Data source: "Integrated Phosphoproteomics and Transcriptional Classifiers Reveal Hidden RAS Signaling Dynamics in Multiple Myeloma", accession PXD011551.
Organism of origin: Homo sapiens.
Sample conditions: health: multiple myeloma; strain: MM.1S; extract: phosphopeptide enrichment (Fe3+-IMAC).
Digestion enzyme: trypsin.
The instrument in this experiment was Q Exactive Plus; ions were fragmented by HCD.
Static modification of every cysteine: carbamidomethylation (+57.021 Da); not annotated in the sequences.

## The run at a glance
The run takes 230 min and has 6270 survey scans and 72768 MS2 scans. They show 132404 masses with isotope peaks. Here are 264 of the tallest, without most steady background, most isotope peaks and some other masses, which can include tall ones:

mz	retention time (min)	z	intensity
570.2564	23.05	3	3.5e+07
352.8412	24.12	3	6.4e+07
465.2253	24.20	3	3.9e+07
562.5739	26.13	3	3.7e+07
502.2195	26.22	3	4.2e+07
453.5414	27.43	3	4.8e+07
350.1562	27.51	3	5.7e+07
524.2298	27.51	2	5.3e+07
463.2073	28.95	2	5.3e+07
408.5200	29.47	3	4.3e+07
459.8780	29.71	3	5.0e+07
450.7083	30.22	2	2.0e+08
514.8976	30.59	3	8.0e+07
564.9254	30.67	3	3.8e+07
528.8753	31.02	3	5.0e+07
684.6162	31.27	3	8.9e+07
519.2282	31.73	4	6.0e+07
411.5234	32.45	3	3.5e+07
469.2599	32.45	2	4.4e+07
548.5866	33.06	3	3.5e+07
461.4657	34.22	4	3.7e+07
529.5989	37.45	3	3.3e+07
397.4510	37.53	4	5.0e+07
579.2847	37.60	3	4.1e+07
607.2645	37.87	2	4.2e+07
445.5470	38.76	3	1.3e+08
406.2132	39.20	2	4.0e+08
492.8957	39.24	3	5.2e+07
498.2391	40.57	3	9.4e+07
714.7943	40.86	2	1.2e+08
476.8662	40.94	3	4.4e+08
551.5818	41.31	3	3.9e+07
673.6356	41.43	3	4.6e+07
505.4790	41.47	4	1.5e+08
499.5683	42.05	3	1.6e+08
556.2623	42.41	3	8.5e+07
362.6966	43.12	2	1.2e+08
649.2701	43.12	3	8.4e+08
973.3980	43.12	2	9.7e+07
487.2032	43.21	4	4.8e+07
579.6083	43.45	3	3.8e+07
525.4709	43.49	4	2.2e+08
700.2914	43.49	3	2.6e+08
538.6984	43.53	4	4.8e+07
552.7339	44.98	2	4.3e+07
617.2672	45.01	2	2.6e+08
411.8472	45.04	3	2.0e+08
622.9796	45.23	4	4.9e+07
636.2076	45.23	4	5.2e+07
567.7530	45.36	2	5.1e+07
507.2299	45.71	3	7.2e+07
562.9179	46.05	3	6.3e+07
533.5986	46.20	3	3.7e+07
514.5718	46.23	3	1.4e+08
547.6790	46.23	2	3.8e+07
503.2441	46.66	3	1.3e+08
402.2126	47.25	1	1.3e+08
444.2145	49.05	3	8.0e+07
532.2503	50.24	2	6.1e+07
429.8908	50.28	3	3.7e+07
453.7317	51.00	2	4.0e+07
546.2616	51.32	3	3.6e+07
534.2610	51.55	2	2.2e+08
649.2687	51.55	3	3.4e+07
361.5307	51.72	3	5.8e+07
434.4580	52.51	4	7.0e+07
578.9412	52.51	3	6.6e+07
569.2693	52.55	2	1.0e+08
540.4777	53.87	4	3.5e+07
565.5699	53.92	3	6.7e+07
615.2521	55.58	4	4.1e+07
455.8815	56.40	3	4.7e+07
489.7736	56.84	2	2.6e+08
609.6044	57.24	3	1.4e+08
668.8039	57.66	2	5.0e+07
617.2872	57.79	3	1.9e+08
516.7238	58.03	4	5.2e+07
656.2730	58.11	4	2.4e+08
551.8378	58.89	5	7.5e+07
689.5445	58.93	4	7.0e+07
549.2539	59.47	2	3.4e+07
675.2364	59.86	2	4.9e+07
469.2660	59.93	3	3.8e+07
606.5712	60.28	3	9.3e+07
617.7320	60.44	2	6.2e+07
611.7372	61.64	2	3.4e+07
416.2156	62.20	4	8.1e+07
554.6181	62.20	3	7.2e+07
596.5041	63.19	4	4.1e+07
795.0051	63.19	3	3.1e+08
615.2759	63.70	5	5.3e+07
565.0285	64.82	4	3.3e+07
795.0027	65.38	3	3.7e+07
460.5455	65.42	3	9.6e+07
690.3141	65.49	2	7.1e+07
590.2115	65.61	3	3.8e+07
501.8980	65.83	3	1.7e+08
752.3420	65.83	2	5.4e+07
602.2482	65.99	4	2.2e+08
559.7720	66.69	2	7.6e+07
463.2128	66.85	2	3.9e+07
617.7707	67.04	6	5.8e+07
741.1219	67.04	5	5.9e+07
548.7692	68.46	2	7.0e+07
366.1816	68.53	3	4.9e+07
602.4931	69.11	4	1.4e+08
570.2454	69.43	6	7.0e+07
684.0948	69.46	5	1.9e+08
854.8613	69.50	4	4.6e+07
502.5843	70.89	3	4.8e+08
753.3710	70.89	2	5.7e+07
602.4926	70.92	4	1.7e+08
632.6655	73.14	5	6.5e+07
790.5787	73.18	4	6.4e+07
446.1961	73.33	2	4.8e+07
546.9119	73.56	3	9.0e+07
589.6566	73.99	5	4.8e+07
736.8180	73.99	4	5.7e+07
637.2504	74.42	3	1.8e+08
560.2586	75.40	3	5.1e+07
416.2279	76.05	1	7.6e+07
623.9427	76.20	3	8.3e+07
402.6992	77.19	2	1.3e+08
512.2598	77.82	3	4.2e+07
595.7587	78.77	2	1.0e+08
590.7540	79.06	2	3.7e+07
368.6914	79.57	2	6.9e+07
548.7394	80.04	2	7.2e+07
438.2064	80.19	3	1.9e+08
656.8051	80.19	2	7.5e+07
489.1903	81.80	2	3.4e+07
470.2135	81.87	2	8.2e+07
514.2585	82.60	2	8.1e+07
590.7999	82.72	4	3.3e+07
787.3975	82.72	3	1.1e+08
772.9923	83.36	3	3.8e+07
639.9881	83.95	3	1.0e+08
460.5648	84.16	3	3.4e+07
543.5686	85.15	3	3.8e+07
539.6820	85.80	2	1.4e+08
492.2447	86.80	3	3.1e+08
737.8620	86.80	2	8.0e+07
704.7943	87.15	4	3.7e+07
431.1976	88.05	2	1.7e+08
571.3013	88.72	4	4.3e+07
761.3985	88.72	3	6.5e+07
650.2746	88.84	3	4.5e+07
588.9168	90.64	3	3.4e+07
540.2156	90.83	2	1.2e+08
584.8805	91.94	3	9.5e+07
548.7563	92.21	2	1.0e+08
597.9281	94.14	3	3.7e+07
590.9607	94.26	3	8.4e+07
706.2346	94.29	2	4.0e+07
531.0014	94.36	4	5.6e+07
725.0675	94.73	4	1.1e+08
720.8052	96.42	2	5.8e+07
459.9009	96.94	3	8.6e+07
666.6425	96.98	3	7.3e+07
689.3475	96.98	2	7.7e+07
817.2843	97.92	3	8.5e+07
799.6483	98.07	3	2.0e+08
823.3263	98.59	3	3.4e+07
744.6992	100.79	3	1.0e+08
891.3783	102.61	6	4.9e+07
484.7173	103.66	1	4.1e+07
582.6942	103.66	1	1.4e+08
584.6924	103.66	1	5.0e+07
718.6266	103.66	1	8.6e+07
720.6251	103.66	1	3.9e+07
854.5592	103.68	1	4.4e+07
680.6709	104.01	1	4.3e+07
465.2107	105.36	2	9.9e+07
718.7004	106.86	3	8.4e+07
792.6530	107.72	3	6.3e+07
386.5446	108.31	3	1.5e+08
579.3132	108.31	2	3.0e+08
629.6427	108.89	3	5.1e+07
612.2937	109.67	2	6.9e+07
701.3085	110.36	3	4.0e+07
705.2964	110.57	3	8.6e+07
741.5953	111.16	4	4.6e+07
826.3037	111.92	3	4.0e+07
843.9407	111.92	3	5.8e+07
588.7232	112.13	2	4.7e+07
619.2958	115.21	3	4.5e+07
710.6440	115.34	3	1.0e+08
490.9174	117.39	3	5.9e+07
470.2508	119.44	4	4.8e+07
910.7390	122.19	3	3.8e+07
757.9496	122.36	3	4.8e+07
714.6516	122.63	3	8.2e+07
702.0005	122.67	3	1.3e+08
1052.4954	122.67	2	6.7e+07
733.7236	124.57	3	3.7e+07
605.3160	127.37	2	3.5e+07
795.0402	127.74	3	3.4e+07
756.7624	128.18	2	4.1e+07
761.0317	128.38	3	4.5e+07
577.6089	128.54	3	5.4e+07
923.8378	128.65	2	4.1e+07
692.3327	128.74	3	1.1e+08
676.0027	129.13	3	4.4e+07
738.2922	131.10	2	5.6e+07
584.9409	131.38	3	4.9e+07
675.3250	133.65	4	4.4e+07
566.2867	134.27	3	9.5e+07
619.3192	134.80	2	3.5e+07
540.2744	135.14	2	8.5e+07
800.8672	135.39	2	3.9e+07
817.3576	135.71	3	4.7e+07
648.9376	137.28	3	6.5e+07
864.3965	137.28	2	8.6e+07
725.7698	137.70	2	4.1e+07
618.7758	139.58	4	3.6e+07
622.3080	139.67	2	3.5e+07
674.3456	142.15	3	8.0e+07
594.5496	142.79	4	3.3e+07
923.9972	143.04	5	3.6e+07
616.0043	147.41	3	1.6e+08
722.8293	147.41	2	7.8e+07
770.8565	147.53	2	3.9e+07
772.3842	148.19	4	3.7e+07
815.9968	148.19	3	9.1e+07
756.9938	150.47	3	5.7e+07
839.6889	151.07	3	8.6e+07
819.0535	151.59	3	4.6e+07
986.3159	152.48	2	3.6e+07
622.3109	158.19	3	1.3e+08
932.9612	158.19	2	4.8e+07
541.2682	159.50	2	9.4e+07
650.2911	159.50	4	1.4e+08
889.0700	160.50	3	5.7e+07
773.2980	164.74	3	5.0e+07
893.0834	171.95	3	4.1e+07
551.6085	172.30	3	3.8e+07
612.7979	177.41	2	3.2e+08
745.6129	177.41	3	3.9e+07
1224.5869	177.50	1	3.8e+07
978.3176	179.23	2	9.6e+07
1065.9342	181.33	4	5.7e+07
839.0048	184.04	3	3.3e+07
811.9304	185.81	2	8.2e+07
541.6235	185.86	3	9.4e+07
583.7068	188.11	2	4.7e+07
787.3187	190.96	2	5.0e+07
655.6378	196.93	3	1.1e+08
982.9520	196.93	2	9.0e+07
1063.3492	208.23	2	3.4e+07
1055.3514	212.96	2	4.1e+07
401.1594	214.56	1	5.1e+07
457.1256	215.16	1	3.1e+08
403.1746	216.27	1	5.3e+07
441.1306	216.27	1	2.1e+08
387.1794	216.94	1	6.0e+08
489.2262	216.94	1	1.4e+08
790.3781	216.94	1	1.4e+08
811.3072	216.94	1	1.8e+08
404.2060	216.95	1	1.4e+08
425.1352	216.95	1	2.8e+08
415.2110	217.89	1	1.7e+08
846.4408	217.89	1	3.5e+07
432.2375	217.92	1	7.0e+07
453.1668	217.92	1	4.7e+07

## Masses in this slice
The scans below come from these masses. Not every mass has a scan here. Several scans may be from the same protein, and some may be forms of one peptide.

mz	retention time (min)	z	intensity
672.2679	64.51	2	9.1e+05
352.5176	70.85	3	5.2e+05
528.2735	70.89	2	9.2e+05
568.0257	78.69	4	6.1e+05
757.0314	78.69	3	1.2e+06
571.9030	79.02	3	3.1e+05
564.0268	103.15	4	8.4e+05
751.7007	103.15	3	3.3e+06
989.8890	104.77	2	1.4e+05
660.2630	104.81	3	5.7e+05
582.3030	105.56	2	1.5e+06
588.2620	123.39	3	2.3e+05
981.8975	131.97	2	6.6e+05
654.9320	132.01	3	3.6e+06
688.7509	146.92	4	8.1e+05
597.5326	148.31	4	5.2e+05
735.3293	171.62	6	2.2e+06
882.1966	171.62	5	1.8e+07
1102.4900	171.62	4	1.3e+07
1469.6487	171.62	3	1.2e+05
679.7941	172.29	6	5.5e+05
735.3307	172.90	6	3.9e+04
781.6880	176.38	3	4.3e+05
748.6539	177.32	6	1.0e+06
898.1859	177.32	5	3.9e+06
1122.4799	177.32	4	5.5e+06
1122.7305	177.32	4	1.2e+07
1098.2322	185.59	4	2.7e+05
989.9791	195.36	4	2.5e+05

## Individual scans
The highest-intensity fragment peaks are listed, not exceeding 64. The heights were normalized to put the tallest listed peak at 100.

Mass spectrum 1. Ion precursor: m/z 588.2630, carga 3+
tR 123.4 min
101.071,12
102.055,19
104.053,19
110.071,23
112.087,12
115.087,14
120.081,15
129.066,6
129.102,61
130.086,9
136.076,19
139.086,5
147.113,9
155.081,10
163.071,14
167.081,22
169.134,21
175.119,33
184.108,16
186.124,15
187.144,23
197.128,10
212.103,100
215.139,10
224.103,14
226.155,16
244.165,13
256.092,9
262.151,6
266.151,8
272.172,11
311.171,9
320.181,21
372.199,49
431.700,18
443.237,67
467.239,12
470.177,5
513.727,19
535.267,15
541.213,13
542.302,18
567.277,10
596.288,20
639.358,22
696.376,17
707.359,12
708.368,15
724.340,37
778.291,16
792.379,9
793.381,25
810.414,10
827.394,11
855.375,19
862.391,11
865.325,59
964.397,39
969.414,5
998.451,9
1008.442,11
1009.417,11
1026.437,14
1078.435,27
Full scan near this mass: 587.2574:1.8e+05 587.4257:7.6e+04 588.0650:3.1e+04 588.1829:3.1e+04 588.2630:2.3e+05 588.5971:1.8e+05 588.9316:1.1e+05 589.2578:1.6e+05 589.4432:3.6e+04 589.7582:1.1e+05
Matches: {"RFYEQMNGPVAGAS[+79.9663]R": "99%"}
Source protein: Elongation factor 1-delta (EEF1D, P29692)
Annotation: 101.071 Imm-Q | 102.055 Imm-E | 104.053 Imm-M | 112.087 Imm-R-NH3 | 120.081 Imm-F | 136.076 Imm-Y | 175.119 y1 | 320.181 y7-H3PO4^2+ | 372.199 y4-H3PO4 | 443.237 y5-H3PO4 | 467.239 b3 | 470.177 y4 | 513.727 b8^2+ | 535.267 y11-H3PO4^2+ | 541.213 y5 | 542.302 y6-H3PO4 | 596.288 b4 | 639.358 y7-H3PO4 | 696.376 y8-H3PO4 | 724.340 b5 | 810.414 y9-H3PO4 | 855.375 b6 | 969.414 b7 | 998.451 a8 | 1008.442 b8-H2O | 1009.417 b8-NH3 | 1026.437 b8

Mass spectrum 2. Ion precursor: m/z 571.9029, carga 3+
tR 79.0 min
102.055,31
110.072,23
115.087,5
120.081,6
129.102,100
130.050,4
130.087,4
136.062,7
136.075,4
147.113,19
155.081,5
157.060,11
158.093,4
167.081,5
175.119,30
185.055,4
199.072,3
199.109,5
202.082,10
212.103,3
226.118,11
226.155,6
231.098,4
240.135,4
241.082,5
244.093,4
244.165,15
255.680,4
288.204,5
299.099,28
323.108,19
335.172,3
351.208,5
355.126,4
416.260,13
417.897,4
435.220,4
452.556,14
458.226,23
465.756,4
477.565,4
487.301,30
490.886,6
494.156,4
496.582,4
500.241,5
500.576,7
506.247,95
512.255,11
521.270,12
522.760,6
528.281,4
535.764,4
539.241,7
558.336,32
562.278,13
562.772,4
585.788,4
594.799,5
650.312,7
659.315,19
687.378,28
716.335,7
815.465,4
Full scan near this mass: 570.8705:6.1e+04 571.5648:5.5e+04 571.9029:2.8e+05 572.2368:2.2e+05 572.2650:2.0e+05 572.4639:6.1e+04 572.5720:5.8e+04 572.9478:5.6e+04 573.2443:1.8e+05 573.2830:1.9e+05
Matches: {"S[+79.9663]DNEEEDKEAAQLR": "99%"}
Source protein: Elongation factor 1-delta (EEF1D, P29692)
Annotation: 102.055 Imm-E | 158.093 y1-NH3 | 175.119 y1 | 185.055 b2-H3PO4 | 288.204 y2 | 299.099 b3-H3PO4 | 416.260 y3 | 465.756 y8^2+ | 487.301 y4 | 521.270 y9-H2O^2+ | 539.241 precursor-H3PO4^3+ | 558.336 y5 | 585.788 y10-H2O^2+ | 594.799 y10^2+ | 650.312 y11-H2O^2+ | 659.315 y11^2+ | 687.378 y6 | 716.335 y12^2+ | 815.465 y7

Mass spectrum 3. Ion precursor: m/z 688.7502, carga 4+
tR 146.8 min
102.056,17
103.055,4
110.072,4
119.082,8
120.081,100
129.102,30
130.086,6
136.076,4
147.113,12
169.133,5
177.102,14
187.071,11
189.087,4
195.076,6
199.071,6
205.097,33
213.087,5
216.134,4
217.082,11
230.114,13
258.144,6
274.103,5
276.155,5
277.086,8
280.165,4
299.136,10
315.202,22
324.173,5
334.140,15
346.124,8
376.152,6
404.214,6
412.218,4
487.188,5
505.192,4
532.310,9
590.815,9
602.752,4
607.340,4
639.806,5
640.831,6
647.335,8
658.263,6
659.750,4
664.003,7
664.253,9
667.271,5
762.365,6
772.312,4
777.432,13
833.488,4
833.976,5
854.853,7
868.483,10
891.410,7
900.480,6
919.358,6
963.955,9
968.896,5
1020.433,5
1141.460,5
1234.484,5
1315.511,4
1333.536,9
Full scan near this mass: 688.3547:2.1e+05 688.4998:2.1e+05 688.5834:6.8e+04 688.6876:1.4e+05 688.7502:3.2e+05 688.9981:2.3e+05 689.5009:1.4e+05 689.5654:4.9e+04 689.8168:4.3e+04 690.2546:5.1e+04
Matches: unidentified

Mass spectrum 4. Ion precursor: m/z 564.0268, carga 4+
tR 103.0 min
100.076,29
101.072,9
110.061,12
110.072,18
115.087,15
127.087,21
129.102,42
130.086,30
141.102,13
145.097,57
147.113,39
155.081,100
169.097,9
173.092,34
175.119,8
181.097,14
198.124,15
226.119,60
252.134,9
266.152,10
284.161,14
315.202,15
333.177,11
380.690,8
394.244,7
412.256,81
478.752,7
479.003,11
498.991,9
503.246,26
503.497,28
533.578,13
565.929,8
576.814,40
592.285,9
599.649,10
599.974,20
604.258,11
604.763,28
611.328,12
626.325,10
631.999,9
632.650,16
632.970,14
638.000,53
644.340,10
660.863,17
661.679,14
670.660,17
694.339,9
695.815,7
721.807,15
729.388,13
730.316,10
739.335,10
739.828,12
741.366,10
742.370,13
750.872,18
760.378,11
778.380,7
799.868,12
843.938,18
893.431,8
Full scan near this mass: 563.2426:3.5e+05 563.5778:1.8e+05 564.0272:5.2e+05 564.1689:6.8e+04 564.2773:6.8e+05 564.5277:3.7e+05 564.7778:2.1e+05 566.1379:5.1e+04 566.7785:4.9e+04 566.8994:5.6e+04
Matches: {"ATAPQTQHVS[+79.9663]PMRQVEPPAK": "99%"}
Source protein: Elongation factor 1-delta (EEF1D, P29692)
Annotation: 101.072 Imm-Q | 110.072 Imm-H | 129.102 y1-H2O | 130.086 y1-NH3 | 141.102 int(AP-CO) | 145.097 a2 | 147.113 y1 | 155.081 b2-H2O | 169.097 int(AP) | 173.092 b2 | 226.119 b3-H2O | 266.152 int(PPA) | 315.202 y3 | 394.244 y4-H2O | 412.256 y4 | 503.246 y17^4+ | 503.497 y17^4+ isotope | 576.814 y10^2+ | 592.285 int(PQTQH) | 611.328 y11-H3PO4^2+ | 660.863 y12-H3PO4^2+ | 670.660 y17^3+ | 694.339 y18^3+ | 729.388 y13-H3PO4^2+ | 778.380 y13^2+ | 843.938 y15-H3PO4^2+

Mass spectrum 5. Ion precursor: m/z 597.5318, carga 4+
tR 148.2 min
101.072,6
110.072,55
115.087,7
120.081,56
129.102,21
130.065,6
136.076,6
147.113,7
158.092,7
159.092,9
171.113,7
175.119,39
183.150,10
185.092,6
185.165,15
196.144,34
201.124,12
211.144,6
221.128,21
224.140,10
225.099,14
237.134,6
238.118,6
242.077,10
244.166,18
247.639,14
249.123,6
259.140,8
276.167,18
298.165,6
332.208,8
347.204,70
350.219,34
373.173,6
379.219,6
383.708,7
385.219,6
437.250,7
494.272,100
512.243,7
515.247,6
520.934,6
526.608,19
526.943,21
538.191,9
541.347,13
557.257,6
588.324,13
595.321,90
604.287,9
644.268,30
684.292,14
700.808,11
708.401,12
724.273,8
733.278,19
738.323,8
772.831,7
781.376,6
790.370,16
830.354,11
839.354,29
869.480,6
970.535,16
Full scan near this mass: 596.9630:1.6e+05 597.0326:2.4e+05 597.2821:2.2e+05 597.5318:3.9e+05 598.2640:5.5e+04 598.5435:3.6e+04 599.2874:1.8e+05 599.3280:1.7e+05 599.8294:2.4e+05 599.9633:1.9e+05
Matches: {"LVHSGSGCRS[+79.9663]PSLGSDLTFATR picked at isotope +2": "60%", "LVHSGS[+79.9663]GCRSPSLGSDLTFATR picked at isotope +2": "30%"}
Positional isomers that this scan does not fully resolve.
Source protein: Beta-2-syntrophin (SNTB2, Q13425)
Annotation (best match): 110.072 Imm-H | 120.081 Imm-F | 158.092 y1-NH3 | 171.113 int(LG) | 175.119 y1 | 185.092 int(PS) | 185.165 a2 | 201.124 int(SL) | 221.128 int(TF-CO) | 225.099 int(HS) | 237.134 int(VH) | 247.639 b5^2+ | 249.123 int(TF) | 259.140 y2-NH3 | 276.167 y2 | 298.165 y5^2+ | 332.208 b3-H2O | 347.204 y3 | 350.219 b3 | 373.173 int(LGSD) | 437.250 b4 | 494.272 b5 | 512.243 b10-H3PO4^2+ | 557.257 int(PSLGSD) | 595.321 y5 | 604.287 b12-H3PO4^2+ | 644.268 b12-H2O^2+ | 700.808 b13-H2O^2+ | 708.401 y6 | 738.323 b14^2+ | 772.831 b15-H2O^2+ | 790.370 b16-H3PO4^2+ | 830.354 b16-H2O^2+ | 839.354 b16^2+

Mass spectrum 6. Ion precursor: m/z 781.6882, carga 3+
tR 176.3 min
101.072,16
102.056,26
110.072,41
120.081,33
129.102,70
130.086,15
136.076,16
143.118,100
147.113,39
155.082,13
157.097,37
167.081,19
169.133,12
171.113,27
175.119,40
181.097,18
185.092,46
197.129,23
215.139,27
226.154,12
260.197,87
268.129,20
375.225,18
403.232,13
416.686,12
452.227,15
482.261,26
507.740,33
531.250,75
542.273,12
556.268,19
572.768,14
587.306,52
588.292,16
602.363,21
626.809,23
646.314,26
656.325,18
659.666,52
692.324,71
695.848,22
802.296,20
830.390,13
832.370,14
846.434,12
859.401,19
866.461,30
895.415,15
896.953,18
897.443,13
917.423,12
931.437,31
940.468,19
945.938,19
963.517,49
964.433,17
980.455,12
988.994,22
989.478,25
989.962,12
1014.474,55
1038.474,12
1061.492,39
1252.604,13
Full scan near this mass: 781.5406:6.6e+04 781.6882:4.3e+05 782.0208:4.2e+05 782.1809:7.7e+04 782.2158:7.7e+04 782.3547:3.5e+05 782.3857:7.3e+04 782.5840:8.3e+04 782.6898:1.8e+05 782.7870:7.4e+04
Matches: {"GLPSTS[+79.9663]SKEDVTPPLS[+79.9663]PDDLK": "35%", "GLPSTSS[+79.9663]KEDVTPPLS[+79.9663]PDDLK": "35%", "GLPSTSSKEDVT[+79.9663]PPLS[+79.9663]PDDLK": "25%"}
Positional isomers that this scan does not fully resolve.
Source protein: Microtubule cross-linking factor 1 (MTCL1, Q9Y4B5)
Annotation (best match): 102.056 Imm-E | 129.102 y1-H2O | 130.086 y1-NH3 | 143.118 a2 | 147.113 y1 | 171.113 b2 | 260.197 y2 | 375.225 y3 | 482.261 y9-H3PO4^2+ | 531.250 y9^2+ | 542.273 b11-H3PO4^2+ | 572.768 y10-H2O^2+ | 587.306 y5 | 656.325 y6-H3PO4 | 866.461 y8-H3PO4 | 895.415 y16-H3PO4^2+ | 945.938 y17-H3PO4^2+ | 963.517 y9-H3PO4 | 964.433 y8 | 1061.492 y9

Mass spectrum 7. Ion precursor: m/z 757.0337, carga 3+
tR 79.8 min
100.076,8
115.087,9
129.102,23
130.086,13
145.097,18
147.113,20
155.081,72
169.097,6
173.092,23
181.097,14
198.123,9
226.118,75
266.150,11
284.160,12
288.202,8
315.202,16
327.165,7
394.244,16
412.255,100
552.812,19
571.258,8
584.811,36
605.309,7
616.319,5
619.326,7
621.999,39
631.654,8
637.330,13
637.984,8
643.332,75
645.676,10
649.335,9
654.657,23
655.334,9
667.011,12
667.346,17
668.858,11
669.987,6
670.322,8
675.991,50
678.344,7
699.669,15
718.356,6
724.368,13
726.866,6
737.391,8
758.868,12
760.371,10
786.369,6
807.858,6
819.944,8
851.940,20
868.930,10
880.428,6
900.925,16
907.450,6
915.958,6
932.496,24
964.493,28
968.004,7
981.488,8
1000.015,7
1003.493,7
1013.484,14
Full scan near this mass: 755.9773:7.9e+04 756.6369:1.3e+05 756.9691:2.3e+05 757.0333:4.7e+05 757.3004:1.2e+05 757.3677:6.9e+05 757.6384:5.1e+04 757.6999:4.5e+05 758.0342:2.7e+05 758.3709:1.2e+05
Relative to scan 4, this peptide measures about 16.00 Da heavier. Shared peaks include scan 4's b2, y1, y3 and y4. Shifted by that mass, divided by the ion's charge: scan 4's y10^2+ to 584.811, y13^2+ to 786.369, y17^3+ to 675.991, y18^3+ to 699.669.
Matches: {"ATAPQTQHVS[+79.9663]PM[+15.9949]RQVEPPAK": "99%"}
Source protein: Elongation factor 1-delta (EEF1D, P29692)
Annotation: 129.102 y1-H2O | 130.086 y1-NH3 | 145.097 a2 | 147.113 y1 | 155.081 b2-H2O | 169.097 int(AP) | 173.092 b2 | 226.118 b3-H2O | 266.150 int(PPA) | 315.202 y3 | 327.165 int(PQT) | 394.244 y4-H2O | 412.255 y4 | 552.812 y10-CH4SO^2+ | 584.811 y10^2+ | 619.326 y11-H3PO4^2+ | 668.858 y12-H3PO4^2+ | 675.991 y17^3+ | 699.669 y18^3+ | 724.368 precursor-H3PO4^3+ | 737.391 y13-H3PO4^2+ | 786.369 y13^2+ | 851.940 y15-H3PO4^2+ | 868.930 y15-CH4SO^2+ | 880.428 b16-H3PO4^2+ | 900.925 y15^2+ | 964.493 y17-H3PO4^2+ | 981.488 y17-CH4SO^2+ | 1000.015 y18-H3PO4^2+ | 1003.493 b10-H3PO4 | 1013.484 y17^2+

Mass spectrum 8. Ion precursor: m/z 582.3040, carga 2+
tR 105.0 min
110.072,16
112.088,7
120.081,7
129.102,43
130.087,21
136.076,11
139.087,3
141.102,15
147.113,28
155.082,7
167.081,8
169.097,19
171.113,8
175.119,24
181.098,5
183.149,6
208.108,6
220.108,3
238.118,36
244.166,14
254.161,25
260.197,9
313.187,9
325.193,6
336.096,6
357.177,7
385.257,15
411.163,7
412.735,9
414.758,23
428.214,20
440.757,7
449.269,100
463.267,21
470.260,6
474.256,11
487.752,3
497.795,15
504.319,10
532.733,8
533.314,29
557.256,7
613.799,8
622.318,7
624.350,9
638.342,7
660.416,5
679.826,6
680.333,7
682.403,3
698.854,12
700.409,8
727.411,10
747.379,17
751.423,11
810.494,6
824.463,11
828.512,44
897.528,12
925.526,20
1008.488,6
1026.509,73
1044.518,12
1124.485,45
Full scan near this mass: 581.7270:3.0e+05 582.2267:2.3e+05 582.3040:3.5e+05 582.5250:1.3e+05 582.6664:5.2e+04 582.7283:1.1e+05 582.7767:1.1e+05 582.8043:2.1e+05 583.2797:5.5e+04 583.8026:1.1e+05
Matches: {"APS[+79.9663]PARPFLK": "99%"}
Source protein: Microtubule cross-linking factor 1 (MTCL1, Q9Y4B5)
Annotation: 112.088 Imm-R-NH3 | 120.081 Imm-F | 129.102 y1-H2O | 130.087 y1-NH3 | 141.102 a2 | 147.113 y1 | 169.097 b2 | 238.118 b3-H3PO4 | 260.197 y2 | 336.096 b3 | 414.758 y7^2+ | 449.269 y8-H3PO4^2+ | 497.795 y9-H3PO4^2+ | 504.319 y4 | 533.314 precursor-H3PO4^2+ | 660.416 y5 | 682.403 int(PARPFL) | 828.512 y7 | 897.528 y8-H3PO4

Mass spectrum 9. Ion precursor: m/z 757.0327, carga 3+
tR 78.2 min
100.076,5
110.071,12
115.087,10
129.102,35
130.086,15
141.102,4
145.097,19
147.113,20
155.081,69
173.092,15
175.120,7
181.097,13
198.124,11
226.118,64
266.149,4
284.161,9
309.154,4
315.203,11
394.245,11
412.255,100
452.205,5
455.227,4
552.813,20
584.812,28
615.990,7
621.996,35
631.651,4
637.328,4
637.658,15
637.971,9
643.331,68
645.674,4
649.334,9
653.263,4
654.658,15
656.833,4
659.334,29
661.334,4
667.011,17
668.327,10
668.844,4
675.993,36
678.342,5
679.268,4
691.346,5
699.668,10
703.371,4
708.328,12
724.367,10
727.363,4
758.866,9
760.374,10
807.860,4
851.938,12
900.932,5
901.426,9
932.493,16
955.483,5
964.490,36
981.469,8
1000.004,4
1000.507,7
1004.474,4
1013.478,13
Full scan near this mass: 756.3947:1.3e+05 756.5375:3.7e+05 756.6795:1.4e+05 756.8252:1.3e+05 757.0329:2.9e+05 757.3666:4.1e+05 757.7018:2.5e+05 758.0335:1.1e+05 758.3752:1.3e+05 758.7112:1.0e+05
Same precursor as scan 7, but 2 min earlier. Shared peaks include that scan's y1, y3, y4, y10^2+, y15^2+, y17^2+, y17^3+ and y18^3+.
Matches: {"ATAPQTQHVS[+79.9663]PM[+15.9949]RQVEPPAK": "85%"}
Source protein: Elongation factor 1-delta (EEF1D, P29692)
Annotation: 110.071 Imm-H | 129.102 y1-H2O | 130.086 y1-NH3 | 145.097 a2 | 147.113 y1 | 155.081 b2-H2O | 173.092 b2 | 226.118 b3-H2O | 266.149 int(PPA) | 315.203 y3 | 394.245 y4-H2O | 412.255 y4 | 455.227 int(PQTQ) | 552.813 y10-CH4SO^2+ | 584.812 y10^2+ | 675.993 y17^3+ | 699.668 y18^3+ | 724.367 precursor-H3PO4^3+ | 851.938 y15-H3PO4^2+ | 900.932 y15^2+ | 901.426 y15^2+ isotope | 964.490 y17-H3PO4^2+ | 1000.004 y18-H3PO4^2+ | 1000.507 y18-H3PO4^2+ isotope | 1004.474 y17-H2O^2+ | 1013.478 y17^2+

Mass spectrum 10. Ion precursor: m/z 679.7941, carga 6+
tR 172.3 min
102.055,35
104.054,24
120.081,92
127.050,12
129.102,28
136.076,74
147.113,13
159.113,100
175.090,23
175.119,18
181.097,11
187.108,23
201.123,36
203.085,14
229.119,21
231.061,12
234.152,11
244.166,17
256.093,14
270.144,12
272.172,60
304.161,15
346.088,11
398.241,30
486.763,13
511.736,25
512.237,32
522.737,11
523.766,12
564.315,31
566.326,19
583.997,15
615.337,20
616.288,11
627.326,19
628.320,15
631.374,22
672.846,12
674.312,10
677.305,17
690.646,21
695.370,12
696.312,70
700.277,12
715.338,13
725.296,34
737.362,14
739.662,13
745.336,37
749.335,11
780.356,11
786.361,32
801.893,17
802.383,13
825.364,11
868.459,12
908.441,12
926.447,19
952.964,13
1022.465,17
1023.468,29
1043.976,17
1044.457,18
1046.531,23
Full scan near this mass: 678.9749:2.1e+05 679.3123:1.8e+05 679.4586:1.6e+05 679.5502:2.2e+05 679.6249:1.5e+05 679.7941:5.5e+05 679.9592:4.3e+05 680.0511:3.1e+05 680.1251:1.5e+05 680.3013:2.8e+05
Matches: {"KPATPAEDDEDDDIDLFGS[+79.9663]DNEEEDKEAAQLREER picked at isotope +2": "85%", "KPATPAEDDEDDDIDLFGS[+79.9663]DN[+0.9840]EEEDKEAAQLREER picked at isotope +1": "5%"}
Deamidation and a 13C precursor both add about 1 Da.
Source protein: Elongation factor 1-delta (EEF1D, P29692)
Annotation (best match): 102.055 Imm-E | 120.081 Imm-F | 175.119 y1 | 304.161 y2 | 398.241 b4 | 486.763 y8^2+ | 566.326 b6 | 615.337 y10^2+ | 672.846 y11^2+ | 695.370 b7 | 700.277 b13^2+ | 737.362 y12^2+ | 801.893 y13^2+ | 1043.976 y18-H3PO4^2+

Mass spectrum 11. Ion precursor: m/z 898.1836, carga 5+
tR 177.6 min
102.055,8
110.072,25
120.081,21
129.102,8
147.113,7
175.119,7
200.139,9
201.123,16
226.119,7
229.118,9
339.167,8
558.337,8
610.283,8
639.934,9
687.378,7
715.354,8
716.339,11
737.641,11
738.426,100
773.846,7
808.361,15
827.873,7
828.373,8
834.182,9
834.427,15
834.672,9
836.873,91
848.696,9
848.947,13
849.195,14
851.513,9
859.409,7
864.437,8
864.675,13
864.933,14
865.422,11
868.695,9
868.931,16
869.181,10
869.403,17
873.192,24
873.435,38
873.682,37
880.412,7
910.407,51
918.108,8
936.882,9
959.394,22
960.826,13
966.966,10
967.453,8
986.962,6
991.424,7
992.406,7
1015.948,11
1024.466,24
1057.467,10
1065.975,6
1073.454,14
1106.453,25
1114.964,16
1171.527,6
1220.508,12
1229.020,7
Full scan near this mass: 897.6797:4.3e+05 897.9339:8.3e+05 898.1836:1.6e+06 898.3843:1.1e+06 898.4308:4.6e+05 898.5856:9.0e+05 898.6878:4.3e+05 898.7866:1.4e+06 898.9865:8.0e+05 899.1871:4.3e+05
Relative to scan 2, the neutral mass is about 2773.19 Da heavier. Shared peaks include scan 2's y1, y5, y6 and y12^2+.
Matches: {"QVEPPAKKPAT[+79.9663]PAEDDEDDDIDLFGS[+79.9663]DNEEEDKEAAQLR": "90%"}
Source protein: Elongation factor 1-delta (EEF1D, P29692)
Annotation: 102.055 Imm-E | 120.081 Imm-F | 175.119 y1 | 200.139 a2 | 201.123 int(VE-CO) | 229.118 int(VE) | 339.167 b3-H2O | 558.337 y5 | 639.934 y16^3+ | 687.378 y6 | 716.339 y12^2+ | 773.846 y13^2+ | 808.361 y14-H3PO4^2+ | 836.873 y15-H3PO4^2+ | 868.695 y22^3+ | 910.407 y16-H3PO4^2+ | 959.394 y16^2+ | 991.424 b18-NH3^2+ | 1015.948 y17^2+ | 1024.466 y18-H3PO4^2+ | 1065.975 b20-H3PO4^2+ | 1073.454 y18^2+ | 1106.453 b20-NH3^2+ | 1114.964 b20^2+ | 1220.508 b22-NH3^2+ | 1229.020 b22^2+

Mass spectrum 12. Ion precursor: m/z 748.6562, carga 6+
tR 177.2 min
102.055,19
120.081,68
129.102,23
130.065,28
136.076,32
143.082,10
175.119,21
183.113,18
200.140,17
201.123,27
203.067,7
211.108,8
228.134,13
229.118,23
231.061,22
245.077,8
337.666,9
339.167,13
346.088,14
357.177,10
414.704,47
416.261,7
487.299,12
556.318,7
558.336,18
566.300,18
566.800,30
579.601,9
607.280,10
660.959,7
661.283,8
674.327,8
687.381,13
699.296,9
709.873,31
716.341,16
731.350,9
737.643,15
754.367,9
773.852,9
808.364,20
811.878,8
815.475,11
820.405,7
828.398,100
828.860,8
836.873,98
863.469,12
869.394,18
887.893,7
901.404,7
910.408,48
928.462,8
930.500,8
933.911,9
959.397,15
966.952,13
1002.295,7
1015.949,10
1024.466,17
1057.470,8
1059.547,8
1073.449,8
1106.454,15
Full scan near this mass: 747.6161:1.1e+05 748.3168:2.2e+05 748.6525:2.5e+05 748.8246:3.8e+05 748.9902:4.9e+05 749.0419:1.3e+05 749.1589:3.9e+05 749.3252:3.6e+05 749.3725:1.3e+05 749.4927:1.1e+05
Same neutral mass as scan 11, in a different charge state and at about the same time. The peaks in common include that scan's y1, y5, y6, y12^2+, y13^2+, y16^2+ and y18^2+.
Matches: {"QVEPPAKKPAT[+79.9663]PAEDDEDDDIDLFGS[+79.9663]DNEEEDKEAAQLR": "99%"}
Source protein: Elongation factor 1-delta (EEF1D, P29692)
Annotation: 102.055 Imm-E | 120.081 Imm-F | 143.082 int(AA) | 175.119 y1 | 200.140 a2 | 201.123 int(VE-CO) | 203.067 int(DD-CO) | 211.108 b2-NH3 | 228.134 b2 | 229.118 int(VE) | 231.061 int(DD) | 245.077 int(ED) | 339.167 b3-H2O | 346.088 int(DDD) | 357.177 b3 | 416.261 y3 | 487.299 y4 | 558.336 y5 | 687.381 y6 | 716.341 y12^2+ | 754.367 b14-NH3^2+ | 773.852 y13^2+ | 808.364 y14-H3PO4^2+ | 811.878 b15-NH3^2+ | 815.475 y7 | 836.873 y15-H3PO4^2+ | 869.394 b16-NH3^2+ | 910.408 y16-H3PO4^2+ | 930.500 y8 | 933.911 b17-NH3^2+ | 959.397 y16^2+ | 966.952 y17-H3PO4^2+ | 1024.466 y18-H3PO4^2+ | 1059.547 y9 | 1073.449 y18^2+ | 1106.454 b20-NH3^2+

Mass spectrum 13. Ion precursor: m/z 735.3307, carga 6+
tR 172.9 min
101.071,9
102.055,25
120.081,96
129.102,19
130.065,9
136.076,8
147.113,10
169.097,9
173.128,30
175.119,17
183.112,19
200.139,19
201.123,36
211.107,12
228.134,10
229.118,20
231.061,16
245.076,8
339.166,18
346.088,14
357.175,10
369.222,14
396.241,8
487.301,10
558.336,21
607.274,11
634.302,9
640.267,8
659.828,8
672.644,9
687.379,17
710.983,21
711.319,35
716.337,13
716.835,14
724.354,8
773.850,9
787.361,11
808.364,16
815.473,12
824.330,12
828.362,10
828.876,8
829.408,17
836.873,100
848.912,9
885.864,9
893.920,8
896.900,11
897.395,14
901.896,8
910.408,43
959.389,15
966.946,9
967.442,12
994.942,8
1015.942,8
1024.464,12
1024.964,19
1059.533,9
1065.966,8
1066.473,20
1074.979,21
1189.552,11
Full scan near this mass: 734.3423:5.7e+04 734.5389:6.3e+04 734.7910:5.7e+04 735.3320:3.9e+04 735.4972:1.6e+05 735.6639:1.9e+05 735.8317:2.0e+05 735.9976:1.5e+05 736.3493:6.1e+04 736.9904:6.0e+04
Compared with scan 11, the neutral mass is about 79.94 Da lighter. The peaks in common include that scan's y1, y5, y6, y12^2+, y13^2+, y16^2+ and y17^2+. Moved by the same mass, divided by the ion's charge: scan 11's b20^2+ to 1074.979.
Matches: {"QVEPPAKKPATPAEDDEDDDIDLFGS[+79.9663]DNEEEDKEAAQLR": "90%"}
Source protein: Elongation factor 1-delta (EEF1D, P29692)
Annotation: 101.071 a1 | 102.055 Imm-E | 120.081 Imm-F | 169.097 int(PA) | 175.119 y1 | 200.139 a2 | 201.123 int(VE-CO) | 211.107 b2-NH3 | 228.134 b2 | 229.118 int(VE) | 231.061 int(DD) | 245.076 int(ED) | 339.166 b3-H2O | 346.088 int(DDD) | 357.175 b3 | 487.301 y4 | 558.336 y5 | 687.379 y6 | 716.337 y12^2+ | 716.835 y12^2+ isotope | 773.850 y13^2+ | 808.364 y14-H3PO4^2+ | 815.473 y7 | 829.408 b16-NH3^2+ | 836.873 y15-H3PO4^2+ | 885.864 y15^2+ | 893.920 b17-NH3^2+ | 910.408 y16-H3PO4^2+ | 959.389 y16^2+ | 966.946 y17-H3PO4^2+ | 967.442 y17-H3PO4^2+ isotope | 1015.942 y17^2+ | 1024.464 y18-H3PO4^2+ | 1024.964 y18-H3PO4^2+ isotope | 1059.533 y9 | 1065.966 b20-H2O^2+ | 1066.473 b20-NH3^2+ | 1074.979 b20^2+

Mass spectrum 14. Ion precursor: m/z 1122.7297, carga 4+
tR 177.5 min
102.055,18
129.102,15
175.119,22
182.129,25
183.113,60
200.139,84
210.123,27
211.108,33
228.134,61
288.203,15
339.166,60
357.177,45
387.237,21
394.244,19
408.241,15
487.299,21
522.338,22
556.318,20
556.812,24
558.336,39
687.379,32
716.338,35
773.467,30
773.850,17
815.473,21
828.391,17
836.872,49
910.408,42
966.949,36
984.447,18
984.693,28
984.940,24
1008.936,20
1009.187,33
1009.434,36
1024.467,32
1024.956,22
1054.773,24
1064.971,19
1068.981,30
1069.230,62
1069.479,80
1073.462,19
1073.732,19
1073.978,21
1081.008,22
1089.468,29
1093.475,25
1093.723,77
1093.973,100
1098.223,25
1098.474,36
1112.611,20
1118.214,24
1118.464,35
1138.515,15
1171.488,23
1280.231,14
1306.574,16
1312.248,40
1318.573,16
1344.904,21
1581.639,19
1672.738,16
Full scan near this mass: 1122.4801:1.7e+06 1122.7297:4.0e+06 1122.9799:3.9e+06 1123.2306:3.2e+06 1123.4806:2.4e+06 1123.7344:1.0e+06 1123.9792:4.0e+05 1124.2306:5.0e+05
Matches: {"QVEPPAKKPAT[+79.9663]PAEDDEDDDIDLFGS[+79.9663]DNEEEDKEAAQLR picked at isotope +1": "90%"}
Source protein: Elongation factor 1-delta (EEF1D, P29692)
Annotation: 102.055 Imm-E | 175.119 y1 | 200.139 a2 | 210.123 b2-H2O | 211.108 b2-NH3 | 228.134 b2 | 288.203 y2 | 339.166 b3-H2O | 357.177 b3 | 394.244 int(PPAK) | 408.241 y7^2+ | 487.299 y4 | 522.338 int(PPAKK) | 558.336 y5 | 687.379 y6 | 716.338 y12^2+ | 773.850 y13^2+ | 815.473 y7 | 836.872 y15-H3PO4^2+ | 910.408 y16-H3PO4^2+ | 966.949 y17-H3PO4^2+ | 1024.467 y18-H3PO4^2+ | 1081.008 y19-H3PO4^2+ | 1118.214 precursor-NH3^4+ | 1118.464 precursor-NH3^4+ isotope | 1138.515 y20-H3PO4^2+ | 1672.738 y15-H3PO4

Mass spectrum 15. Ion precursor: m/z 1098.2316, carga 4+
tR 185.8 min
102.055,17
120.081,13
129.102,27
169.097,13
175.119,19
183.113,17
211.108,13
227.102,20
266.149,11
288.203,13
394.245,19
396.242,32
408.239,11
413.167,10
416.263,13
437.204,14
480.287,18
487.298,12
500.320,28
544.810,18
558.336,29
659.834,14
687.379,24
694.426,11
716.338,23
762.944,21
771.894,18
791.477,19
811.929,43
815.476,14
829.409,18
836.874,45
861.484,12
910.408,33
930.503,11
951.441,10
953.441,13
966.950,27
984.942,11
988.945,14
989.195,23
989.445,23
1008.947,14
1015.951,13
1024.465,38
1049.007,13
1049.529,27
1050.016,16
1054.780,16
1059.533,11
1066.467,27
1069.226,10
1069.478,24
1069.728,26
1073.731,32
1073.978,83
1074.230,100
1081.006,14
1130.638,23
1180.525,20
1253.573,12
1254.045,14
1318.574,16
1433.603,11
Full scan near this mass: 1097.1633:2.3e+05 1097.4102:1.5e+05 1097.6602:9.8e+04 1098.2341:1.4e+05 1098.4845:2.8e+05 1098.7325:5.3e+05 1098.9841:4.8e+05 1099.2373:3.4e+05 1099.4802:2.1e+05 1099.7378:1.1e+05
Against scan 13, the neutral mass is about 17.04 Da lighter. The peaks in common include that scan's y1, y4, y5, y6, y7, y9 and y12^2+. Moved by the same mass, divided by the ion's charge: scan 13's b20^2+ to 1066.467.
Matches: {"[-17.0265]-QVEPPAKKPATPAEDDEDDDIDLFGS[+79.9663]DNEEEDKEAAQLR": "99%"}
Source protein: Elongation factor 1-delta (EEF1D, P29692)
Annotation: 102.055 Imm-E | 120.081 Imm-F | 169.097 int(PA) | 175.119 y1 | 183.113 a2 | 211.108 b2 | 227.102 int(EP) | 266.149 int(PPA) | 288.203 y2 | 394.245 int(PPAK) | 408.239 y7^2+ | 413.167 int(PAED) | 416.263 y3 | 437.204 b4 | 487.298 y4 | 558.336 y5 | 687.379 y6 | 716.338 y12^2+ | 771.894 b15^2+ | 815.476 y7 | 829.409 b16^2+ | 836.874 y15-H3PO4^2+ | 861.484 b8 | 910.408 y16-H3PO4^2+ | 930.503 y8 | 951.441 b18^2+ | 966.950 y17-H3PO4^2+ | 1008.947 b19^2+ | 1024.465 y18-H3PO4^2+ | 1059.533 y9 | 1066.467 b20^2+ | 1073.731 precursor-H3PO4^4+ | 1073.978 precursor-H3PO4^4+ isotope | 1074.230 precursor-H3PO4^4+ 2nd isotope | 1081.006 y19-H3PO4^2+ | 1180.525 b22^2+ | 1318.574 y35^3+

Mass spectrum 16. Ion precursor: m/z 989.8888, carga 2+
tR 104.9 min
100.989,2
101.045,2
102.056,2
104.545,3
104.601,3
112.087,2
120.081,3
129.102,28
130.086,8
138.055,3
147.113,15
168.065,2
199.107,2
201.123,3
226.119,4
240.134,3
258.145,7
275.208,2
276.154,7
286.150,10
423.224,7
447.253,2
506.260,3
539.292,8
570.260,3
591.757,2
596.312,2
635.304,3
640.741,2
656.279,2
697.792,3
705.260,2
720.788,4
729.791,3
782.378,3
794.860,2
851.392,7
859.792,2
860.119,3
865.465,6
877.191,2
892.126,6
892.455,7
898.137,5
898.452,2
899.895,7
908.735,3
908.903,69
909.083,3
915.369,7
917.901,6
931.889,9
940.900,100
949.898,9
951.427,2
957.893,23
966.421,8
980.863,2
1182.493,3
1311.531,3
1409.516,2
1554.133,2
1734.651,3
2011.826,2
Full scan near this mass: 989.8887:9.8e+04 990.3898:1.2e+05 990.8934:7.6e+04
Matches: {"REGPVGGES[+79.9663]DSEEM[+15.9949]FEK": "99%"}
Source protein: Microtubule cross-linking factor 1 (MTCL1, Q9Y4B5)
Annotation: 102.056 Imm-E | 112.087 Imm-R-NH3 | 120.081 Imm-F | 129.102 y1-H2O | 130.086 y1-NH3 | 147.113 y1 | 258.145 y2-H2O | 276.154 y2 | 286.150 b2 | 423.224 y3 | 506.260 y4-CH4SO | 539.292 b5 | 570.260 y4 | 591.757 b12-H3PO4^2+ | 596.312 b6 | 635.304 y5-CH4SO | 640.741 b12^2+ | 656.279 b13-H3PO4^2+ | 705.260 b13^2+ | 729.791 b14-H3PO4^2+ | 782.378 b8 | 851.392 b9-H3PO4 | 915.369 y7 | 940.900 precursor-H3PO4^2+ | 957.893 precursor-CH4SO^2+ | 966.421 b10-H3PO4 | 1182.493 b12-H3PO4 | 1311.531 b13-H3PO4 | 1409.516 b13

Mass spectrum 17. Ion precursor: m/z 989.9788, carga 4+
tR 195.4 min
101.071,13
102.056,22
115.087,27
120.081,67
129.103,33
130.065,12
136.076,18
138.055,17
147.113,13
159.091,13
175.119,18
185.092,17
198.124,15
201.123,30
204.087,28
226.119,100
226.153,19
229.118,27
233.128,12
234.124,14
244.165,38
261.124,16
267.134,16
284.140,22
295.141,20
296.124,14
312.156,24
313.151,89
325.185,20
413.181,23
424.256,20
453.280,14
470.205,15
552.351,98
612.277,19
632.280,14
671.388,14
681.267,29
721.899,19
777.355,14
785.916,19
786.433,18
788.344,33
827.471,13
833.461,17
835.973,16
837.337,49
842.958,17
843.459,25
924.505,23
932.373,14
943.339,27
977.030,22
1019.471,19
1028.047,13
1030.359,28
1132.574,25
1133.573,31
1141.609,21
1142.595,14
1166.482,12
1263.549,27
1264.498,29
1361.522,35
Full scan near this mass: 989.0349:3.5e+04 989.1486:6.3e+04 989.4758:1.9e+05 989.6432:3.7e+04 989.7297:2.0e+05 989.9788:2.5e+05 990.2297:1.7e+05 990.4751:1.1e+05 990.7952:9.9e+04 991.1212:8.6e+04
Matches: {"EVTPYIKKPSLVSDLPWEGAAPQSPSFSGSEDSGS[+79.9663]PK picked at isotope +2": "55%", "EVTPYIKKPSLVSDLPWEGAAPQSPSFSGSEDS[+79.9663]GSPK picked at isotope +2": "20%", "EVTPYIKKPSLVSDLPWEGAAPQSPSFSGS[+79.9663]EDSGSPK picked at isotope +2": "15%"}
Positional isomers that this scan does not fully resolve.
Source protein: Beta-2-syntrophin (SNTB2, Q13425)
Annotation (best match): 101.071 Imm-Q | 102.056 a1 | 120.081 Imm-F | 129.103 y1-H2O | 136.076 Imm-Y | 147.113 y1 | 159.091 Imm-W | 201.123 a2 | 226.153 y2-H2O | 229.118 b2 | 244.165 y2 | 295.141 int(PQS-H2O) | 312.156 b3-H2O | 313.151 int(PQS) | 413.181 int(PWE) | 470.205 int(PWEG) | 612.277 int(PWEGAA) | 632.280 y13-H3PO4^2+ | 681.267 y13^2+ | 788.344 y8-H3PO4 | 835.973 b15^2+ | 837.337 y16^2+ | 943.339 y9 | 1141.609 b21^2+ | 1263.549 y13-H3PO4 | 1361.522 y13

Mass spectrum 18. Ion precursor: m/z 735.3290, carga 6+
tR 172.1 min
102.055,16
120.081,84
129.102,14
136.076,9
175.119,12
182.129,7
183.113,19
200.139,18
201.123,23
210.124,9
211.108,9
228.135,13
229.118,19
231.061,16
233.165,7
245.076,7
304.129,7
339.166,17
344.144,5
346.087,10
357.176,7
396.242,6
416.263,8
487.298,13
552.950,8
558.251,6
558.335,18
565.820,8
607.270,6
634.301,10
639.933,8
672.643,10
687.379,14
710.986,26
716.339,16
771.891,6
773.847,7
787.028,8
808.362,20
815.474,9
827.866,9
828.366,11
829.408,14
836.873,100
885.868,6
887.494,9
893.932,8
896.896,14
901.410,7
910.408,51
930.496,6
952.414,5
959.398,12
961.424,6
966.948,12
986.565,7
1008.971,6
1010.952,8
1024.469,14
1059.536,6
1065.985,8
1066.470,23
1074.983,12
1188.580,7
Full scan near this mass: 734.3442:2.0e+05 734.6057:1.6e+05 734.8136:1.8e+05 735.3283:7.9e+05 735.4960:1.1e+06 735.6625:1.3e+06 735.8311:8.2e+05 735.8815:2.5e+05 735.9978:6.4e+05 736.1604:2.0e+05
The same precursor as scan 13. The peaks in common include scan 13's y5, y6, y7, y9, y12^2+, y13^2+, y15^2+ and y16^2+.
Matches: {"QVEPPAKKPATPAEDDEDDDIDLFGS[+79.9663]DNEEEDKEAAQLR": "99%"}
Source protein: Elongation factor 1-delta (EEF1D, P29692)
Annotation: 102.055 Imm-E | 120.081 Imm-F | 175.119 y1 | 200.139 a2 | 201.123 int(VE-CO) | 210.124 b2-H2O | 211.108 b2-NH3 | 228.135 b2 | 229.118 int(VE) | 231.061 int(DD) | 245.076 int(ED) | 339.166 b3-H2O | 344.144 int(DDI) | 346.087 int(DDD) | 357.176 b3 | 416.263 y3 | 487.298 y4 | 558.335 y5 | 565.820 b11-NH3^2+ | 639.933 y16^3+ | 687.379 y6 | 716.339 y12^2+ | 771.891 b15-NH3^2+ | 773.847 y13^2+ | 808.362 y14-H3PO4^2+ | 815.474 y7 | 829.408 b16-NH3^2+ | 836.873 y15-H3PO4^2+ | 885.868 y15^2+ | 893.932 b17-NH3^2+ | 910.408 y16-H3PO4^2+ | 930.496 y8 | 959.398 y16^2+ | 966.948 y17-H3PO4^2+ | 1024.469 y18-H3PO4^2+ | 1059.536 y9 | 1065.985 b20-H2O^2+ | 1066.470 b20-NH3^2+ | 1074.983 b20^2+ | 1188.580 y10

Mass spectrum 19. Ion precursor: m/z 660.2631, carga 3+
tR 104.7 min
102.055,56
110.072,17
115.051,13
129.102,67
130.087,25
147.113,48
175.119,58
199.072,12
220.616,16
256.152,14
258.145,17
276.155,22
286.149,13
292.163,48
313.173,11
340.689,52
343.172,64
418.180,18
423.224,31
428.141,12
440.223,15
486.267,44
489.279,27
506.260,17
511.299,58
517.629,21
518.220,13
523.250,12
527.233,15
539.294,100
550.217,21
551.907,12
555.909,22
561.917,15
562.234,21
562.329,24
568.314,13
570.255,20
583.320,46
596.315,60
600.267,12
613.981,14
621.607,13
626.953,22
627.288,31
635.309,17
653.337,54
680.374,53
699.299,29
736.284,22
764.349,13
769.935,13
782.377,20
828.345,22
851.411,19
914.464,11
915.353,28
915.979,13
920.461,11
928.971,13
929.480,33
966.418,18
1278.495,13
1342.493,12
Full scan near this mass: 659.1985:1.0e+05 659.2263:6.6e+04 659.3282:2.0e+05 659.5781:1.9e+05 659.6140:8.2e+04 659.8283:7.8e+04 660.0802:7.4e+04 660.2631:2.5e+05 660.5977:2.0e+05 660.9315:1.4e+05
Same neutral mass as scan 16, at another charge and at about the same time. The peaks in common include that scan's b2, b5, b6, b8, y1, y2, y3 and y4.
Matches: {"REGPVGGES[+79.9663]DSEEM[+15.9949]FEK": "70%", "REGPVGGESDS[+79.9663]EEM[+15.9949]FEK": "25%"}
Positional isomers that this scan does not fully resolve.
Source protein: Microtubule cross-linking factor 1 (MTCL1, Q9Y4B5)
Annotation (best match): 102.055 Imm-E | 129.102 y1-H2O | 130.087 y1-NH3 | 147.113 y1 | 220.616 b4^2+ | 258.145 y2-H2O | 276.155 y2 | 286.149 b2 | 343.172 b3 | 423.224 y3 | 440.223 b4 | 506.260 y4-CH4SO | 511.299 a5 | 527.233 b11-H3PO4^2+ | 539.294 b5 | 550.217 y9-H3PO4^2+ | 570.255 y4 | 596.315 b6 | 653.337 b7 | 699.299 y5 | 764.349 y6-CH4SO | 782.377 b8 | 828.345 y6 | 966.418 b10-H3PO4

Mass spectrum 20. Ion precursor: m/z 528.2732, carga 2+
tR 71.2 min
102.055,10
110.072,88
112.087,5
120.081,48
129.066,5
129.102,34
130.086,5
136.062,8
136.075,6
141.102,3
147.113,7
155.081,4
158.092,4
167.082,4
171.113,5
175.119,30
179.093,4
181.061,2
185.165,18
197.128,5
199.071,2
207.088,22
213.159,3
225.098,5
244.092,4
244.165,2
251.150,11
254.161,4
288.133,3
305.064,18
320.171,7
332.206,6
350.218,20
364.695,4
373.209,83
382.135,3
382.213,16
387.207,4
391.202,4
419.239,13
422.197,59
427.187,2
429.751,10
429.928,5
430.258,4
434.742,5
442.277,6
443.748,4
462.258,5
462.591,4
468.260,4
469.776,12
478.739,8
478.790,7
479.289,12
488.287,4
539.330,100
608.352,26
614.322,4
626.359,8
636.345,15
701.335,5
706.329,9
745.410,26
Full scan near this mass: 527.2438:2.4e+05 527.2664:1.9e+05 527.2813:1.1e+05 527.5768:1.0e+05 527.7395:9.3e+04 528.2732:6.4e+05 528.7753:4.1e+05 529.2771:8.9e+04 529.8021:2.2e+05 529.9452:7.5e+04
Matches: {"VLHS[+79.9663]PPAVR": "99%"}
Source protein: Microtubule cross-linking factor 1 (MTCL1, Q9Y4B5)
Annotation: 110.072 Imm-H | 112.087 Imm-R-NH3 | 158.092 y1-NH3 | 171.113 int(AV) | 175.119 y1 | 185.165 a2 | 213.159 b2 | 251.150 int(LH) | 305.064 int(HS[+79.9663]) | 332.206 b3-H2O | 350.218 b3 | 373.209 y7-H3PO4^2+ | 419.239 b4-H3PO4 | 422.197 y7^2+ | 429.751 y8-H3PO4^2+ | 442.277 y4 | 478.739 y8^2+ | 479.289 precursor-H3PO4^2+ | 539.330 y5 | 608.352 y6-H3PO4 | 706.329 y6 | 745.410 y7-H3PO4

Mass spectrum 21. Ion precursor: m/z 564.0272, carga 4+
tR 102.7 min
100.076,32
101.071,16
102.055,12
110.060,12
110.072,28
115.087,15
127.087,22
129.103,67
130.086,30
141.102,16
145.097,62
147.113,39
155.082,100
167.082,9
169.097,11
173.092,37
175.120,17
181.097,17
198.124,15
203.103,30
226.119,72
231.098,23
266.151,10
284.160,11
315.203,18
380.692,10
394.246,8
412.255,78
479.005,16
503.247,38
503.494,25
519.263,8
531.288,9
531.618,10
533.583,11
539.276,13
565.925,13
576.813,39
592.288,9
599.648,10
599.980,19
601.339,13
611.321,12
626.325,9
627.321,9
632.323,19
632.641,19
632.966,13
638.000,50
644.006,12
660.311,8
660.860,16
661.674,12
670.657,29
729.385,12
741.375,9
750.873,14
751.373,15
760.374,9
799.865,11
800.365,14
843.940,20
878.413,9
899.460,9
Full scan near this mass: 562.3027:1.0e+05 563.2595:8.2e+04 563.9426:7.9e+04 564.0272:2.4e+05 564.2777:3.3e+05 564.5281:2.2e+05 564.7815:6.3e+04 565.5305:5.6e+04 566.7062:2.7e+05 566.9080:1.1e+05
The same precursor as scan 4 and at about the same time. Shared peaks include that scan's b2, y1, y3, y4, y10^2+, y17^3+ and y17^4+.
Matches: {"ATAPQTQHVS[+79.9663]PMRQVEPPAK": "99%"}
Source protein: Elongation factor 1-delta (EEF1D, P29692)
Annotation: 101.071 Imm-Q | 102.055 Imm-E | 110.072 Imm-H | 129.103 y1-H2O | 130.086 y1-NH3 | 141.102 int(AP-CO) | 145.097 a2 | 147.113 y1 | 155.082 b2-H2O | 169.097 int(AP) | 173.092 b2 | 226.119 b3-H2O | 266.151 int(PPA) | 315.203 y3 | 394.246 y4-H2O | 412.255 y4 | 503.247 y17^4+ | 503.494 y17^4+ isotope | 576.813 y10^2+ | 611.321 y11-H3PO4^2+ | 660.311 y11^2+ | 660.860 y12-H3PO4^2+ | 670.657 y17^3+ | 729.385 y13-H3PO4^2+ | 741.375 int(PMRQVE) | 843.940 y15-H3PO4^2+

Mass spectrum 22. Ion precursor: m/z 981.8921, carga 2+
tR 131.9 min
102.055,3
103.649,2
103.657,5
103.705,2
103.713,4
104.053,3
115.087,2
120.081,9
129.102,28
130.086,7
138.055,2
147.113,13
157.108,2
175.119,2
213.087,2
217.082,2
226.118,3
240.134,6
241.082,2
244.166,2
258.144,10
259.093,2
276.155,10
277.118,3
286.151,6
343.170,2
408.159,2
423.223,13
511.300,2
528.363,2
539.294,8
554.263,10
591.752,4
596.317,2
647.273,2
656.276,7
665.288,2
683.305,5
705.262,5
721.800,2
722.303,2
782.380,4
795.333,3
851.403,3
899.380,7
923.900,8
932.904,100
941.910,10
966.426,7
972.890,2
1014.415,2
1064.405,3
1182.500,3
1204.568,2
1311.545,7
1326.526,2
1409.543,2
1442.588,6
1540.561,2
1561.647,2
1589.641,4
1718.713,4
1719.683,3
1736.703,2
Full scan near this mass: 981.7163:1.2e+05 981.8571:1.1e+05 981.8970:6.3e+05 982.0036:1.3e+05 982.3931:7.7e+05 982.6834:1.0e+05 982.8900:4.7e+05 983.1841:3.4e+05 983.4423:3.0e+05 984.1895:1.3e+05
Against scan 16, this peptide measures about 15.99 Da lighter. Shared peaks include that scan's b2, b5, b6, b8, b13^2+, y1, y2 and y3. Shifted by that mass: scan 16's y4 to 554.263, y7 to 899.380.
Matches: {"REGPVGGES[+79.9663]DSEEMFEK": "99%"}
Source protein: Microtubule cross-linking factor 1 (MTCL1, Q9Y4B5)
Annotation: 102.055 Imm-E | 104.053 Imm-M | 120.081 Imm-F | 129.102 y1-H2O | 130.086 y1-NH3 | 147.113 y1 | 217.082 int(SE) | 241.082 int(EE-H2O) | 258.144 y2-H2O | 259.093 int(EE) | 276.155 y2 | 277.118 int(FE) | 286.151 b2 | 343.170 b3 | 408.159 int(EMF) | 423.223 y3 | 511.300 a5 | 539.294 b5 | 554.263 y4 | 591.752 b12-H3PO4^2+ | 596.317 b6 | 656.276 b13-H3PO4^2+ | 683.305 y5 | 705.262 b13^2+ | 721.800 b14-H3PO4^2+ | 722.303 b14-H3PO4^2+ isotope | 782.380 b8 | 851.403 b9-H3PO4 | 899.380 y7 | 932.904 precursor-H3PO4^2+ | 966.426 b10-H3PO4 | 972.890 precursor-H2O^2+ | 1014.415 y8 | 1064.405 b10 | 1182.500 b12-H3PO4 | 1311.545 b13-H3PO4 | 1326.526 y12-H3PO4 | 1442.588 b14-H3PO4 | 1540.561 b14 | 1589.641 b15-H3PO4

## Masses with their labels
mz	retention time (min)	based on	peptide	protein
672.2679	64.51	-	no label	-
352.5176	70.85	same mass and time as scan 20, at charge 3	VLHS[+79.9663]PPAVR	MTCL1
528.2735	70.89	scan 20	VLHS[+79.9663]PPAVR	MTCL1
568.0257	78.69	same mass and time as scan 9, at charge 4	ATAPQTQHVS[+79.9663]PM[+15.9949]RQVEPPAK	EEF1D
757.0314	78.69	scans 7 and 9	ATAPQTQHVS[+79.9663]PM[+15.9949]RQVEPPAK	EEF1D
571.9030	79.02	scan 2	S[+79.9663]DNEEEDKEAAQLR	EEF1D
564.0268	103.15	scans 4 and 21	ATAPQTQHVS[+79.9663]PMRQVEPPAK	EEF1D
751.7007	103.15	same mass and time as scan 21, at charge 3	ATAPQTQHVS[+79.9663]PMRQVEPPAK	EEF1D
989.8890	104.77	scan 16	REGPVGGES[+79.9663]DSEEM[+15.9949]FEK	MTCL1
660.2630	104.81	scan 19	REGPVGGES[+79.9663]DSEEM[+15.9949]FEK (site uncertain)	MTCL1
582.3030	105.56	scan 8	APS[+79.9663]PARPFLK	MTCL1
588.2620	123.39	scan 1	RFYEQMNGPVAGAS[+79.9663]R	EEF1D
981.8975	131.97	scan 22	REGPVGGES[+79.9663]DSEEMFEK	MTCL1
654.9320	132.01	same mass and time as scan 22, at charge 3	REGPVGGES[+79.9663]DSEEMFEK	MTCL1
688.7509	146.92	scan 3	no label	-
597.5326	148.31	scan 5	LVHSGSGCRS[+79.9663]PSLGSDLTFATR picked at isotope +2 (site uncertain)	SNTB2
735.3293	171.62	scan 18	QVEPPAKKPATPAEDDEDDDIDLFGS[+79.9663]DNEEEDKEAAQLR	EEF1D
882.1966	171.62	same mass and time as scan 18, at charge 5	QVEPPAKKPATPAEDDEDDDIDLFGS[+79.9663]DNEEEDKEAAQLR	EEF1D
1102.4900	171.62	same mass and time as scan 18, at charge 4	QVEPPAKKPATPAEDDEDDDIDLFGS[+79.9663]DNEEEDKEAAQLR	EEF1D
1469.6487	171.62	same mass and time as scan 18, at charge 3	QVEPPAKKPATPAEDDEDDDIDLFGS[+79.9663]DNEEEDKEAAQLR	EEF1D
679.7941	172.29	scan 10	KPATPAEDDEDDDIDLFGS[+79.9663]DNEEEDKEAAQLREER picked at isotope +2	EEF1D
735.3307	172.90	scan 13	QVEPPAKKPATPAEDDEDDDIDLFGS[+79.9663]DNEEEDKEAAQLR	EEF1D
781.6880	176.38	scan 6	GLPSTS[+79.9663]SKEDVTPPLS[+79.9663]PDDLK (site uncertain)	MTCL1
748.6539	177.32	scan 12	QVEPPAKKPAT[+79.9663]PAEDDEDDDIDLFGS[+79.9663]DNEEEDKEAAQLR	EEF1D
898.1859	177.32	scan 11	QVEPPAKKPAT[+79.9663]PAEDDEDDDIDLFGS[+79.9663]DNEEEDKEAAQLR	EEF1D
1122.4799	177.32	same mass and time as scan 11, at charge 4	QVEPPAKKPAT[+79.9663]PAEDDEDDDIDLFGS[+79.9663]DNEEEDKEAAQLR	EEF1D
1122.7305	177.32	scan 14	QVEPPAKKPAT[+79.9663]PAEDDEDDDIDLFGS[+79.9663]DNEEEDKEAAQLR picked at isotope +1	EEF1D
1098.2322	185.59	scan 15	[-17.0265]-QVEPPAKKPATPAEDDEDDDIDLFGS[+79.9663]DNEEEDKEAAQLR	EEF1D
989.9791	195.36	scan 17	EVTPYIKKPSLVSDLPWEGAAPQSPSFSGSEDSGS[+79.9663]PK picked at isotope +2 (site uncertain)	SNTB2

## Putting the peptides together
- Scans 1, 2, 4, 7, 9, 10, 11, 12, 13, 14, 15, 18 and 21: 5 peptides of Elongation factor 1-delta (EEF1D, P29692). These scans cover residues 24-38 and 124-178 of its 281 residues.
- Scans 5 and 17: 2 peptides of Beta-2-syntrophin (SNTB2, Q13425). These scans cover residues 199-235 and 384-405 of its 540 residues.
- Scans 6, 8, 16, 19, 20 and 22: 4 peptides of Microtubule cross-linking factor 1 (MTCL1, Q9Y4B5). These scans cover residues 41-50, 768-784, 1406-1426 and 1511-1519 of its 1905 residues.